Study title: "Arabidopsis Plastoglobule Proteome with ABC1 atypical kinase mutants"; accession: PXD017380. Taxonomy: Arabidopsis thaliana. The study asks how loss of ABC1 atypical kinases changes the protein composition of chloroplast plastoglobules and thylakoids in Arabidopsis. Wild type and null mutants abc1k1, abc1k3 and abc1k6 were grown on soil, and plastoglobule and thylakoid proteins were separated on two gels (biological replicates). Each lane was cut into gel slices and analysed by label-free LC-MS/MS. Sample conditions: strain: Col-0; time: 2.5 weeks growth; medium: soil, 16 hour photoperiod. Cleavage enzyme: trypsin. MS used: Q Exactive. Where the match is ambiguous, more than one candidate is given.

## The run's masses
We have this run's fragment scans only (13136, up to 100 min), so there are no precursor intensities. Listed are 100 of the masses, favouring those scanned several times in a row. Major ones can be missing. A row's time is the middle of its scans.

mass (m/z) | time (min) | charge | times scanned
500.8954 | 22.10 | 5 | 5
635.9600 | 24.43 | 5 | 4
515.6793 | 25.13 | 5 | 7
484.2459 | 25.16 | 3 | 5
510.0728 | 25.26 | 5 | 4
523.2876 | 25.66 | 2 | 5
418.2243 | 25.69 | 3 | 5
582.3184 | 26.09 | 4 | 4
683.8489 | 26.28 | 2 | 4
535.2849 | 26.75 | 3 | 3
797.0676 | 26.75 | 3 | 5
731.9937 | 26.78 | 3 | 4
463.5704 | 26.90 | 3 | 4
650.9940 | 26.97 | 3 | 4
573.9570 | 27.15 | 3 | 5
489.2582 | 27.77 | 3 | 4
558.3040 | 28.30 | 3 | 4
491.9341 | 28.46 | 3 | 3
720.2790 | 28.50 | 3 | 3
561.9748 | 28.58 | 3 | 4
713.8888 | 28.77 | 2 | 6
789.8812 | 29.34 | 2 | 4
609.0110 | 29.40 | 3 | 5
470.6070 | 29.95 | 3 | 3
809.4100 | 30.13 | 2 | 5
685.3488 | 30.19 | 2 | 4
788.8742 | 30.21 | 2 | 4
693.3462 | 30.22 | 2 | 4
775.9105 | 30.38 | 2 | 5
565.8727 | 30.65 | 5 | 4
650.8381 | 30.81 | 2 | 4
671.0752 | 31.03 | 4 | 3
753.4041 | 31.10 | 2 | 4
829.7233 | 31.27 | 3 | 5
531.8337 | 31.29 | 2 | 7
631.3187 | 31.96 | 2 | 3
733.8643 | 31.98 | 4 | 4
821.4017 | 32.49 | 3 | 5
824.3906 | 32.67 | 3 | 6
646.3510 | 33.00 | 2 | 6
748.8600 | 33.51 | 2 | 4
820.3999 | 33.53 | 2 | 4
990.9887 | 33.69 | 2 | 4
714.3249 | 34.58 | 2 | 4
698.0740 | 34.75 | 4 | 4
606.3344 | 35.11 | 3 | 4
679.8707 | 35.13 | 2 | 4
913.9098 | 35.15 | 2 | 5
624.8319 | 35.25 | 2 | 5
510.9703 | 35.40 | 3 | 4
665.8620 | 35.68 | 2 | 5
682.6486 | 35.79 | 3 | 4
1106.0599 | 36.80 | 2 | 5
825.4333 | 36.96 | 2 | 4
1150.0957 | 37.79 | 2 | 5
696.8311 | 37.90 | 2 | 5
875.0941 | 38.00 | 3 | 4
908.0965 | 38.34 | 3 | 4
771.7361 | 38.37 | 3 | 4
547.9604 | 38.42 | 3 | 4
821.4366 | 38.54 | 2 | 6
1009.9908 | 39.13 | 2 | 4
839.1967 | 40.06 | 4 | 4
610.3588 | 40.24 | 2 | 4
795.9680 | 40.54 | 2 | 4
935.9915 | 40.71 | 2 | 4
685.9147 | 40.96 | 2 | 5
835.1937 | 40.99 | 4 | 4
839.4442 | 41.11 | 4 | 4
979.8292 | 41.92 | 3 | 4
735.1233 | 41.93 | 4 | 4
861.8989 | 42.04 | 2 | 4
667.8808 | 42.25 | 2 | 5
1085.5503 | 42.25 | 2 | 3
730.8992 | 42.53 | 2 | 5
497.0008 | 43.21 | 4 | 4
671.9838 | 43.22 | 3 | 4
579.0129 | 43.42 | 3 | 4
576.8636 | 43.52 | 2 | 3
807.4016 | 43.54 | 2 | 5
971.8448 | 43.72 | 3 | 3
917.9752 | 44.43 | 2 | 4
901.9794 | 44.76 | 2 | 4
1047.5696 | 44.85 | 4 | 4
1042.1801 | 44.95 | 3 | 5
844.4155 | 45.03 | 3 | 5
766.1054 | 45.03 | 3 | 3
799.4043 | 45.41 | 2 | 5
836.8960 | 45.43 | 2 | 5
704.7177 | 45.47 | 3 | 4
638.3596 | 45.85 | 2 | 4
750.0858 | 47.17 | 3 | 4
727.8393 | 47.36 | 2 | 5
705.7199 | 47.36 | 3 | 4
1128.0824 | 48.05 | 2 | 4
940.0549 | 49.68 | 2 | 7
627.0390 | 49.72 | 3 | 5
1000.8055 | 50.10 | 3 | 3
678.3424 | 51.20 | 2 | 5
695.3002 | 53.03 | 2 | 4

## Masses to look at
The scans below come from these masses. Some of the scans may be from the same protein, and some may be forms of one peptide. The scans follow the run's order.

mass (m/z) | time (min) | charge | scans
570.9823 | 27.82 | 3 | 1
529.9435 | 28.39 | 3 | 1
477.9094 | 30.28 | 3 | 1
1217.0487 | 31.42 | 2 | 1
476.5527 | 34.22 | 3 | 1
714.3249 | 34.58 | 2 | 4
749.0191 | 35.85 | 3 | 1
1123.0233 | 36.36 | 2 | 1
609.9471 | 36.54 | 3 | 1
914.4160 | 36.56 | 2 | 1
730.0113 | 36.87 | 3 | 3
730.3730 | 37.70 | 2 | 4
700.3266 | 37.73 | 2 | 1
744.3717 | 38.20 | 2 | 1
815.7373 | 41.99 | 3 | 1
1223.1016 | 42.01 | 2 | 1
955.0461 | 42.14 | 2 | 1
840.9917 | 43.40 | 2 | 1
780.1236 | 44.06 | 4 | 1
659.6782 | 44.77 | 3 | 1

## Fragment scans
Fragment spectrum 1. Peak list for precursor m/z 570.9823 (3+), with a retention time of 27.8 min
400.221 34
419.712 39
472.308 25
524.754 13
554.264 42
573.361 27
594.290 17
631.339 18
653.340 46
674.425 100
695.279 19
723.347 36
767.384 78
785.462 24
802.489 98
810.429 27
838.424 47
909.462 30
Proposed peptide: GRPENVNAAQTTLLAR [90%]
Ions assigned: 674.425 -> y6, 802.489 -> y7, 554.264 -> b5, 653.340 -> b6, 767.384 -> b7, 838.424 -> b8, 419.712 -> b8(2+), 909.462 -> b9, 785.462 -> y7-17, 810.429 -> a8

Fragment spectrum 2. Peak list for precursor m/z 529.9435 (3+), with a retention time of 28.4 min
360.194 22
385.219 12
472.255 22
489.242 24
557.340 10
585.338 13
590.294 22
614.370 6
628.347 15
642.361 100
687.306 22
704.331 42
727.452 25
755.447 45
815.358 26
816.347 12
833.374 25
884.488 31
Proposed peptide: RLDSIGLENTEANR [99%]
Ions assigned: 360.194 -> y3, 489.242 -> y4, 590.294 -> y5, 704.331 -> y6, 833.374 -> y7, 385.219 -> b3, 472.255 -> b4, 585.338 -> b5, 642.361 -> b6, 755.447 -> b7, 884.488 -> b8, 687.306 -> y6-17, 815.358 -> y7-18, 816.347 -> y7-17, 557.340 -> a5, 727.452 -> a7

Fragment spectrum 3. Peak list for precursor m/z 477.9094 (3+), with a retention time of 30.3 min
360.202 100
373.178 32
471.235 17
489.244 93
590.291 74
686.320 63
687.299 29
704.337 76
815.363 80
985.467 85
Compared with scan 2, the neutral mass is about 156.10 Da lighter. Shared peaks include scan 2's y3, y4, y5 and y6.
Proposed peptide: LDSIGLENTEANR [90%]
Ions assigned: 360.202 -> y3, 489.244 -> y4, 590.291 -> y5, 704.337 -> y6, 471.235 -> y4-18, 686.320 -> y6-18, 687.299 -> y6-17, 815.363 -> y7-18, 985.467 -> y9-18

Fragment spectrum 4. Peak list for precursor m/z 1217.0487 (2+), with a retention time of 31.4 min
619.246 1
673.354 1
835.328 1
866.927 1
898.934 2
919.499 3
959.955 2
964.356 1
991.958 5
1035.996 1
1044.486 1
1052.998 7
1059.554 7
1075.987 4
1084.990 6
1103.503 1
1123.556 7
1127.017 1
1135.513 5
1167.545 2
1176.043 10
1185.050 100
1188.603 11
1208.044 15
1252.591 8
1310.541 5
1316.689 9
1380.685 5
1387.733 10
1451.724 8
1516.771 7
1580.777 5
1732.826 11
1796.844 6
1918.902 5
Proposed peptide: YTGEGESEEAKEGM(ox)FVK(me3)GYTY [85%]; anything else [15%]
Ions assigned: 673.354 -> y5, 919.499 -> y7, 1123.556 -> y9, 1252.591 -> y10, 1380.685 -> y11, 1451.724 -> y12, 1580.777 -> y13, 1796.844 -> y15, 898.934 -> y15(2+), 991.958 -> y17(2+), 1084.990 -> y19(2+), 1135.513 -> y20(2+), 1310.541 -> b12, 1075.987 -> b19(2+), 1059.554 -> y9-64, 1188.603 -> y10-64, 1316.689 -> y11-64, 1387.733 -> y12-64, 1516.771 -> y13-64, 866.927 -> y15-64(2+), 1918.902 -> y17-64, 959.955 -> y17-64(2+), 964.356 -> b9-18, 1185.050 -> p-64(2+), 1208.044 -> p-18(2+)

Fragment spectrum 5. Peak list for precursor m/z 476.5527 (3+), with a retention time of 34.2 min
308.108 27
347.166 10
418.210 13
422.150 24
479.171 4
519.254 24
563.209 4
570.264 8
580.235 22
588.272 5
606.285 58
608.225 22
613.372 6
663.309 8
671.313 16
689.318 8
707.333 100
Proposed peptide: FC(cam)NWITSTENR [99%]
Ions assigned: 418.210 -> y3, 519.254 -> y4, 606.285 -> y5, 707.333 -> y6, 308.108 -> b2, 422.150 -> b3, 608.225 -> b4, 588.272 -> y5-18, 689.318 -> y6-18, 580.235 -> a4

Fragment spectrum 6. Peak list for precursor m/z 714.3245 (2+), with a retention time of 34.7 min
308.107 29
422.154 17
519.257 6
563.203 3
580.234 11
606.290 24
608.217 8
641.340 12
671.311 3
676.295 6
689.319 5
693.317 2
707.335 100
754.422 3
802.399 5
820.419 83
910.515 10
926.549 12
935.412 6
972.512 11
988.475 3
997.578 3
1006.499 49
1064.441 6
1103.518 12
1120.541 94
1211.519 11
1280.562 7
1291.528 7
The same neutral mass as scan 5, at another charge and at about the same time. Shared peaks include that scan's b2, b3, y4, y5 and y6.
Proposed peptide: FC(cam)NWITSTENR [99%]
Ions assigned: 519.257 -> y4, 606.290 -> y5, 707.335 -> y6, 820.419 -> y7, 1006.499 -> y8, 1120.541 -> y9, 1280.562 -> y10, 308.107 -> b2, 422.154 -> b3, 689.319 -> y6-18, 802.399 -> y7-18, 988.475 -> y8-18, 1103.518 -> y9-17

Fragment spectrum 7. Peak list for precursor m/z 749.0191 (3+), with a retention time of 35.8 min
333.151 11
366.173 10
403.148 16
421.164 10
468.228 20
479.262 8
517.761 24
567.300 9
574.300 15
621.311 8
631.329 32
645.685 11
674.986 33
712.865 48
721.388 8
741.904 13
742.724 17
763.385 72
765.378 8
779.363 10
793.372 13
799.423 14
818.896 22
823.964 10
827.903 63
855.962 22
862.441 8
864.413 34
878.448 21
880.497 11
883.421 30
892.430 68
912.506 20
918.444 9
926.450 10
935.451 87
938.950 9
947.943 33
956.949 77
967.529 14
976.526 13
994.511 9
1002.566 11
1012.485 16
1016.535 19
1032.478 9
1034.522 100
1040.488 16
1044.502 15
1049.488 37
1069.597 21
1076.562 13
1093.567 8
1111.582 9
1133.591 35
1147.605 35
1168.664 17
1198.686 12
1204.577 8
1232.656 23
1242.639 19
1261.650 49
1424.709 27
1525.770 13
Proposed peptide: FGQEEETYNIVAAH(cam)GYFGR [70%]; anything else [30%]
Ions assigned: 793.372 -> y6, 864.413 -> y7, 935.451 -> y8, 468.228 -> y8(2+), 1034.522 -> y9, 517.761 -> y9(2+), 1147.605 -> y10, 574.300 -> y10(2+), 1261.650 -> y11, 631.329 -> y11(2+), 1424.709 -> y12, 712.865 -> y12(2+), 1525.770 -> y13, 763.385 -> y13(2+), 827.903 -> y14(2+), 892.430 -> y15(2+), 956.949 -> y16(2+), 1049.488 -> y18(2+), 333.151 -> b3, 818.896 -> y14-18(2+), 883.421 -> y15-18(2+), 947.943 -> y16-18(2+), 1040.488 -> y18-18(2+)

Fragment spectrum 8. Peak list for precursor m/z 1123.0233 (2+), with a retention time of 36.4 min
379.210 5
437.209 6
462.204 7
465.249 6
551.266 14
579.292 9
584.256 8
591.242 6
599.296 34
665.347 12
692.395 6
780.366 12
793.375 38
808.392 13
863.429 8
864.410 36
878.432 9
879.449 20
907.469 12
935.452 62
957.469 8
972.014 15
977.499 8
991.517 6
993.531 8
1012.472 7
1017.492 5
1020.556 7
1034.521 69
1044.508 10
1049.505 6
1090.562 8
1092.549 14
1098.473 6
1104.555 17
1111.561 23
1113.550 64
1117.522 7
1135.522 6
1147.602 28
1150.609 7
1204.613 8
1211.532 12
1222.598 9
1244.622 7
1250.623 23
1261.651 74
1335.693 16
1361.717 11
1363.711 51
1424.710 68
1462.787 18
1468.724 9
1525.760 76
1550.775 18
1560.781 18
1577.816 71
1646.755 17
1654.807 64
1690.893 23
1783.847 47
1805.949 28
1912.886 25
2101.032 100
Proposed peptide: FGQEEETYNIVAAH(cam)GYFGR [75%]; anything else [25%]
Ions assigned: 379.210 -> y3, 599.296 -> y5, 793.375 -> y6, 864.410 -> y7, 935.452 -> y8, 1034.521 -> y9, 1147.602 -> y10, 1261.651 -> y11, 1424.710 -> y12, 1525.760 -> y13, 1654.807 -> y14, 1783.847 -> y15, 1912.886 -> y16, 462.204 -> b4, 591.242 -> b5, 1211.532 -> b10, 1646.755 -> b14, 1017.492 -> y9-17, 1244.622 -> y11-17, 1012.472 -> y17-17(2+)

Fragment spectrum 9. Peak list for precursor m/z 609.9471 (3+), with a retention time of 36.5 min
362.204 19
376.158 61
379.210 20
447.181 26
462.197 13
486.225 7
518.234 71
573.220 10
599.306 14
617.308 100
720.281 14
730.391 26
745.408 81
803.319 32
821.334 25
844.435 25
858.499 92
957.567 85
Proposed peptide: FGQEEETYNIVAAHGY [99%]
Ions assigned: 376.158 -> y3, 518.234 -> y5, 617.308 -> y6, 730.391 -> y7, 844.435 -> y8, 462.197 -> b4, 720.281 -> b6, 821.334 -> b7, 573.220 -> b5-18, 803.319 -> b7-18, 379.210 -> internal VAAH

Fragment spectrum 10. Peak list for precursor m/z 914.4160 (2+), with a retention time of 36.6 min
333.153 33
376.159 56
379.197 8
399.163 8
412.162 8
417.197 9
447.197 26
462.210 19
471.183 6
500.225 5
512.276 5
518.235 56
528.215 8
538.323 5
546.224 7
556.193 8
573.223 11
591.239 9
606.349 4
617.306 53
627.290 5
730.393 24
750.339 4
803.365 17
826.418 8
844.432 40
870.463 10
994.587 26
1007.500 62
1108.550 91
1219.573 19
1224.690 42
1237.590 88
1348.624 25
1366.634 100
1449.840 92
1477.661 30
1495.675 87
Same neutral mass as scan 9, at another charge and at about the same time. Recurring here: that scan's y3, y5, y6, y7 and y8.
Proposed peptide: FGQEEETYNIVAAHGY [99%]
Ions assigned: 376.159 -> y3, 447.197 -> y4, 518.235 -> y5, 617.306 -> y6, 730.393 -> y7, 844.432 -> y8, 1007.500 -> y9, 1108.550 -> y10, 1237.590 -> y11, 1366.634 -> y12, 1495.675 -> y13, 333.153 -> b3, 591.239 -> b5, 1219.573 -> y11-18, 1348.624 -> y12-18, 1477.661 -> y13-18, 803.365 -> y14-18(2+), 573.223 -> b5-18

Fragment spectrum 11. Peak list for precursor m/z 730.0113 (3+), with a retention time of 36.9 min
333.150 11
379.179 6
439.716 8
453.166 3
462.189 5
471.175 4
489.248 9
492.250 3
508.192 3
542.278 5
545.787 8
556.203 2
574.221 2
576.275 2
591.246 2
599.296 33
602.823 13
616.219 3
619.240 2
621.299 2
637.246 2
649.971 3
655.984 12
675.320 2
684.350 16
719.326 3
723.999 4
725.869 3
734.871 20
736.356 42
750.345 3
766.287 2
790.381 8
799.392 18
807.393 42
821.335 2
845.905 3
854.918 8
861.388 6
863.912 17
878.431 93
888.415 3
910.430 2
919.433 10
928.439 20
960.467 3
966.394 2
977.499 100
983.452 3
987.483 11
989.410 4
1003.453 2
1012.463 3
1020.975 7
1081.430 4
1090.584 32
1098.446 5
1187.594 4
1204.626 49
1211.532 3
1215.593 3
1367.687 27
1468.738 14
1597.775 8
Relative to scan 9, the neutral mass is about 360.19 Da heavier. The peaks in common include scan 9's b7. Shifted by that mass: scan 9's y3 to 736.356 (y6 here), y5 to 878.431 (y8 here), y6 to 977.499 (y9 here), y7 to 1090.584 (y10 here), y8 to 1204.626 (y11 here).
Proposed peptide: FGQEEETYNIVAAHGYFGR [99%]
Ions assigned: 542.278 -> y4, 599.296 -> y5, 736.356 -> y6, 807.393 -> y7, 878.431 -> y8, 439.716 -> y8(2+), 977.499 -> y9, 489.248 -> y9(2+), 1090.584 -> y10, 545.787 -> y10(2+), 1204.626 -> y11, 602.823 -> y11(2+), 1367.687 -> y12, 684.350 -> y12(2+), 1468.738 -> y13, 734.871 -> y13(2+), 1597.775 -> y14, 799.392 -> y14(2+), 863.912 -> y15(2+), 928.439 -> y16(2+), 1020.975 -> y18(2+), 591.246 -> b5, 821.335 -> b7, 1098.446 -> b9, 1211.532 -> b10, 719.326 -> y6-17, 861.388 -> y8-17, 960.467 -> y9-17, 1187.594 -> y11-17, 725.869 -> y13-18(2+), 790.381 -> y14-18(2+), 854.918 -> y15-18(2+), 919.433 -> y16-18(2+), 983.452 -> y17-18(2+), 1012.463 -> y18-17(2+), 574.221 -> b5-17, 966.394 -> b8-18, 1081.430 -> b9-17, 723.999 -> p-18(3+), 492.250 -> internal TYNI

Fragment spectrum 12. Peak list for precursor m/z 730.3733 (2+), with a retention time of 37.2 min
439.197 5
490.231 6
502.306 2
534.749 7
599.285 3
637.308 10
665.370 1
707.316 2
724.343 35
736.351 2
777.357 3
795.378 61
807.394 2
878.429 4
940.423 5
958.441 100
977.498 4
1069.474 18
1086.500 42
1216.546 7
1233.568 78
Proposed peptide: LIFQYASFNNSR [99%]
Ions assigned: 637.308 -> y5, 724.343 -> y6, 795.378 -> y7, 958.441 -> y8, 1086.500 -> y9, 1233.568 -> y10, 502.306 -> b4, 665.370 -> b5, 707.316 -> y6-17, 940.423 -> y8-18, 1069.474 -> y9-17, 534.749 -> y9-18(2+), 1216.546 -> y10-17, 439.197 -> internal FQY
Probable co-eluting peptide: FGQEEETYNIVAAHGYFGR (3+), giving 736.351 -> y6, 807.394 -> y7, 878.429 -> y8, 977.498 -> y9

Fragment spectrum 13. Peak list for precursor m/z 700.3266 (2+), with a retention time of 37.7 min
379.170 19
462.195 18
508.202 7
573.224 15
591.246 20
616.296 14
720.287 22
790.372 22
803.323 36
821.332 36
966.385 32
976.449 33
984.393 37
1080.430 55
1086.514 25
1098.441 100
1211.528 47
Compared with scan 9, the neutral mass is about 428.18 Da lighter. Recurring here: scan 9's b4, b6 and b7.
Proposed peptide: FGQEEETYNIVA [99%]
Ions assigned: 462.195 -> b4, 591.246 -> b5, 720.287 -> b6, 821.332 -> b7, 984.393 -> b8, 1098.441 -> b9, 1211.528 -> b10, 573.224 -> b5-18, 803.323 -> b7-18, 966.385 -> b8-18, 1080.430 -> b9-18, 508.202 -> internal ETYN

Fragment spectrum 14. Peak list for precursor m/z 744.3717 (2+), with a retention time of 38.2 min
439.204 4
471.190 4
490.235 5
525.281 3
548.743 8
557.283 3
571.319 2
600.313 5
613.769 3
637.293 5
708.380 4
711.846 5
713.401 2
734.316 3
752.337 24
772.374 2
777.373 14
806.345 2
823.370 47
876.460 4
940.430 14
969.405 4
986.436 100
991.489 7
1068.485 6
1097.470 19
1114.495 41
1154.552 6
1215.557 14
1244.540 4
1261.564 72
Compared with scan 12, the neutral mass is about 28.00 Da heavier. Moved by the same mass: that scan's y6 to 752.337, y7 to 823.370, y8 to 986.436, y9 to 1114.495, y10 to 1261.564.
Proposed peptide: LIFQYAS(fo)FNNSR [80%]; LIFQYASFNNS(fo)R [5%]; anything else [15%]
Ions assigned for the leading candidate: 490.235 -> y4, 752.337 -> y6, 823.370 -> y7, 986.436 -> y8, 1114.495 -> y9, 1261.564 -> y10, 734.316 -> y6-18, 806.345 -> y7-17, 969.405 -> y8-17, 1097.470 -> y9-17, 548.743 -> y9-18(2+), 1244.540 -> y10-17

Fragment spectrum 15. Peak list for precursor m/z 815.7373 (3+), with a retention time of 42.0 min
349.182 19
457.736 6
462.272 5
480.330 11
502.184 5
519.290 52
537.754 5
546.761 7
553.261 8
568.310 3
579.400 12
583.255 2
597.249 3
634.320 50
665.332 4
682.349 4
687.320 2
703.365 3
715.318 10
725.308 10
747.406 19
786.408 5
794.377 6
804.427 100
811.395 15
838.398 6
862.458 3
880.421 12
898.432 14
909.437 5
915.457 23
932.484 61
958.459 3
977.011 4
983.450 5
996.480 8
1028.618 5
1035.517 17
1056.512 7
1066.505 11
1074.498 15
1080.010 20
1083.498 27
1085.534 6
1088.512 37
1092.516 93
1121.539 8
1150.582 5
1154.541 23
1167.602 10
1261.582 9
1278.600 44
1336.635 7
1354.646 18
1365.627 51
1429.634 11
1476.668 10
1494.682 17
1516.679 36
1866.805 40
Proposed peptide: GLVPLVGSNNESWC(cam)QGLDGLSSR [99%]
Ions assigned: 349.182 -> y3, 462.272 -> y4, 519.290 -> y5, 634.320 -> y6, 747.406 -> y7, 804.427 -> y8, 932.484 -> y9, 1092.516 -> y10, 546.761 -> y10(2+), 1278.600 -> y11, 1365.627 -> y12, 1494.682 -> y13, 1866.805 -> y17, 983.450 -> y18(2+), 1088.512 -> y20(2+), 1167.602 -> b12, 786.408 -> y8-18, 915.457 -> y9-17, 457.736 -> y9-18(2+), 1074.498 -> y10-18, 537.754 -> y10-18(2+), 1261.582 -> y11-17, 1476.668 -> y13-18, 1080.010 -> y20-17(2+), 1150.582 -> b12-17, 568.310 -> internal PLVGSN

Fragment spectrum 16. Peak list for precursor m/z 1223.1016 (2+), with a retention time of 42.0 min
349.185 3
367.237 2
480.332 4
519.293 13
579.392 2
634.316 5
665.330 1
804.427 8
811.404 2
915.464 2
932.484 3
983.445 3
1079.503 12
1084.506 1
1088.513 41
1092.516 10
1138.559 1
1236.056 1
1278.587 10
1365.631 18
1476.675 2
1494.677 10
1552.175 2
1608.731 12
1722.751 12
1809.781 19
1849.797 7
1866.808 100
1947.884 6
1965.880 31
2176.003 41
Same neutral mass as scan 15, at another charge and at about the same time. Shared peaks include scan 15's y9, y10, y11, y12, y13, y17, y18(2+) and y20(2+).
Proposed peptide: GLVPLVGSNNESWC(cam)QGLDGLSSR [99%]
Ions assigned: 349.185 -> y3, 519.293 -> y5, 634.316 -> y6, 804.427 -> y8, 932.484 -> y9, 1092.516 -> y10, 1278.587 -> y11, 1365.631 -> y12, 1494.677 -> y13, 1608.731 -> y14, 1722.751 -> y15, 1809.781 -> y16, 1866.808 -> y17, 1965.880 -> y18, 983.445 -> y18(2+), 2176.003 -> y20, 1088.513 -> y20(2+), 367.237 -> b4, 579.392 -> b6, 915.464 -> y9-17, 1476.675 -> y13-18, 1849.797 -> y17-17, 1947.884 -> y18-18, 1079.503 -> y20-18(2+)

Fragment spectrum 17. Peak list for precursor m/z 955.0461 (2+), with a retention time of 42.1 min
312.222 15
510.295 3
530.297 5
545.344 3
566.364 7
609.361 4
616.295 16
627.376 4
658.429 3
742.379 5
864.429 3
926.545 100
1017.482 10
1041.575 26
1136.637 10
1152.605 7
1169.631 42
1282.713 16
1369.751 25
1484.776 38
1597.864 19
Proposed peptide: VLVLDSIQDPGNLGTLVR [99%]
Ions assigned: 545.344 -> y5, 658.429 -> y6, 926.545 -> y9, 1041.575 -> y10, 1169.631 -> y11, 1282.713 -> y12, 1369.751 -> y13, 1484.776 -> y14, 1597.864 -> y15, 627.376 -> b6, 1152.605 -> y11-17, 609.361 -> b6-18

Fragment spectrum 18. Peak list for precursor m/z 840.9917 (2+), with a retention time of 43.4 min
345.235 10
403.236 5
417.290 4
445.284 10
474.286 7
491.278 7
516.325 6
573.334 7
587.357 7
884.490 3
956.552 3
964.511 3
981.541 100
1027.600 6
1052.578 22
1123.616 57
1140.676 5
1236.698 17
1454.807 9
Proposed peptide: IIAFIAAPPVDIDGIR [90%]
Ions assigned: 573.334 -> y5, 884.490 -> y8, 981.541 -> y9, 491.278 -> y9(2+), 1052.578 -> y10, 1123.616 -> y11, 1236.698 -> y12, 1454.807 -> y14, 445.284 -> b4, 964.511 -> y9-17, 417.290 -> a4, 403.236 -> internal AFIA

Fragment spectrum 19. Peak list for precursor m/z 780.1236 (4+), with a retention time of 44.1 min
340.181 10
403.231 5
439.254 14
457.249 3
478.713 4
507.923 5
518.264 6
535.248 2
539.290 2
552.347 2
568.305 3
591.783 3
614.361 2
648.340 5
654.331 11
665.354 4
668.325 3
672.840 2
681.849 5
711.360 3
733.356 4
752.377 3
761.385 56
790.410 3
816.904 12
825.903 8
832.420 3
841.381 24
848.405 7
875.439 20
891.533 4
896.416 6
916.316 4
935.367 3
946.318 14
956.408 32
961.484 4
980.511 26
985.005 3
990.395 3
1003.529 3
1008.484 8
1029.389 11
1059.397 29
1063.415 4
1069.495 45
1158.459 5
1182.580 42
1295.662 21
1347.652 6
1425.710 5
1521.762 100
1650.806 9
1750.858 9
Proposed peptide: YAAISQDSGLVPIVEPEILLDGEHDIDR and an iron(III) ion in place of three protons (+52.911 Da), position not fixed by the fragments [40%]; anything else [60%]
Ions assigned: 403.231 -> y3, 518.264 -> y4, 841.381 -> y7, 956.408 -> y8, 478.713 -> y8(2+), 1069.495 -> y9, 535.248 -> y9(2+), 1182.580 -> y10, 1295.662 -> y11, 648.340 -> y11(2+), 1521.762 -> y13, 761.385 -> y13(2+), 507.923 -> y13(3+), 1650.806 -> y14, 825.903 -> y14(2+), 875.439 -> y15(2+), 980.511 -> y17(2+), 946.318 -> b9, 1059.397 -> b10, 1158.459 -> b11, 752.377 -> y13-18(2+), 816.904 -> y14-18(2+), 439.254 -> internal PIVE, 665.354 -> internal PIVEPE

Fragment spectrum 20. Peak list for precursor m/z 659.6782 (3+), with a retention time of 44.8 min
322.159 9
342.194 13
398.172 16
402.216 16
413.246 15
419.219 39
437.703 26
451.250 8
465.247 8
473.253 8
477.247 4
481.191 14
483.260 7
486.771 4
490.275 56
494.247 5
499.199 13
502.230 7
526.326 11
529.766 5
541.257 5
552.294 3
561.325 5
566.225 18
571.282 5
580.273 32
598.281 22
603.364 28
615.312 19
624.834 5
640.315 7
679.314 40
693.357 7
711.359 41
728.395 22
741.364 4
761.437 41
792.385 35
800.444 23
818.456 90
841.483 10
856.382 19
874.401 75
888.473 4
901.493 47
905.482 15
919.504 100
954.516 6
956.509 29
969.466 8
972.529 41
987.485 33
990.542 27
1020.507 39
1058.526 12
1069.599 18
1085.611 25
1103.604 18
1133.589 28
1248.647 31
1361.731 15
Proposed peptide: MVTSSSSPPLATSQLPVM(ox)K [90%]
Ions assigned: 490.275 -> y4, 603.364 -> y5, 818.456 -> y7, 919.504 -> y8, 990.542 -> y9, 1103.604 -> y10, 874.401 -> b9, 987.485 -> b10, 1058.526 -> b11, 473.253 -> y4-17, 800.444 -> y7-18, 901.493 -> y8-18, 451.250 -> y8-18(2+), 972.529 -> y9-18, 486.771 -> y9-18(2+), 1085.611 -> y10-18, 856.382 -> b9-18, 969.466 -> b10-18
Probable co-eluting peptide: ALLDLLLEDM(ox)R (2+), giving 322.159 -> y2, 413.246 -> b4, 526.326 -> b5, 679.314 -> y5, 905.482 -> y7

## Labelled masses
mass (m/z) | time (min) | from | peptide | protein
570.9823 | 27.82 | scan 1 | GRPENVNAAQTTLLAR | FBA2
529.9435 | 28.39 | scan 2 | RLDSIGLENTEANR | FBA2
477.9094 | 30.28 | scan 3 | LDSIGLENTEANR | FBA2
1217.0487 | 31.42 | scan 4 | YTGEGESEEAKEGM(ox)FVK(me3)GYTY | FBA2 (or a close relative)
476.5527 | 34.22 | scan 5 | FC(cam)NWITSTENR | psbA
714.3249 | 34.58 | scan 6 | FC(cam)NWITSTENR | psbA
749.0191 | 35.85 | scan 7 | FGQEEETYNIVAAH(cam)GYFGR (uncertain) | psbA, if the peptide is right
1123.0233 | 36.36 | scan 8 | FGQEEETYNIVAAH(cam)GYFGR (uncertain) | psbA, if the peptide is right
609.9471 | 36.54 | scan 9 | FGQEEETYNIVAAHGY | psbA
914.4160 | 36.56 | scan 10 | FGQEEETYNIVAAHGY | psbA
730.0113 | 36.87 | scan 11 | FGQEEETYNIVAAHGYFGR | psbA
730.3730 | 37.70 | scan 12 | LIFQYASFNNSR | psbA
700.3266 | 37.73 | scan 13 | FGQEEETYNIVA | psbA
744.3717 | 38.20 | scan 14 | LIFQYAS(fo)FNNSR (site uncertain) | psbA
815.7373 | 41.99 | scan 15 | GLVPLVGSNNESWC(cam)QGLDGLSSR | FBA2
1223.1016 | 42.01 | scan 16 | GLVPLVGSNNESWC(cam)QGLDGLSSR | FBA2
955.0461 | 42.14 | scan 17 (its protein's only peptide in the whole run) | VLVLDSIQDPGNLGTLVR | F20D10.140 (rests on one peptide)
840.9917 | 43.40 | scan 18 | IIAFIAAPPVDIDGIR | psbA
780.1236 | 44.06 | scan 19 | YAAISQDSGLVPIVEPEILLDGEHDIDR plus an iron(III) ion in place of three protons (+52.911 Da), site not determined (only a guess) | FBA2, if the peptide is right
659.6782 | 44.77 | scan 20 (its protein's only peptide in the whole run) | MVTSSSSPPLATSQLPVM(ox)K | FBL22 (rests on one peptide)

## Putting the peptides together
- Scans 1, 2, 3, 4, 15 and 16: 5 peptides of Fructose-bisphosphate aldolase 2, chloroplastic (FBA2, Q944G9). These scans cover residues 82-95, 150-172, 351-366 and 378-398 of its 398 residues. 1 of the peptides could also come from a close relative. Scan 19 may belong here too.
- Scans 5, 6, 9, 10, 11, 12, 13, 14 and 18: 6 peptides of Photosystem II protein D1 (psbA, P83755). These scans cover residues 17-27, 49-64 and 239-269 of its 353 residues. Scans 7 and 8 may belong here too.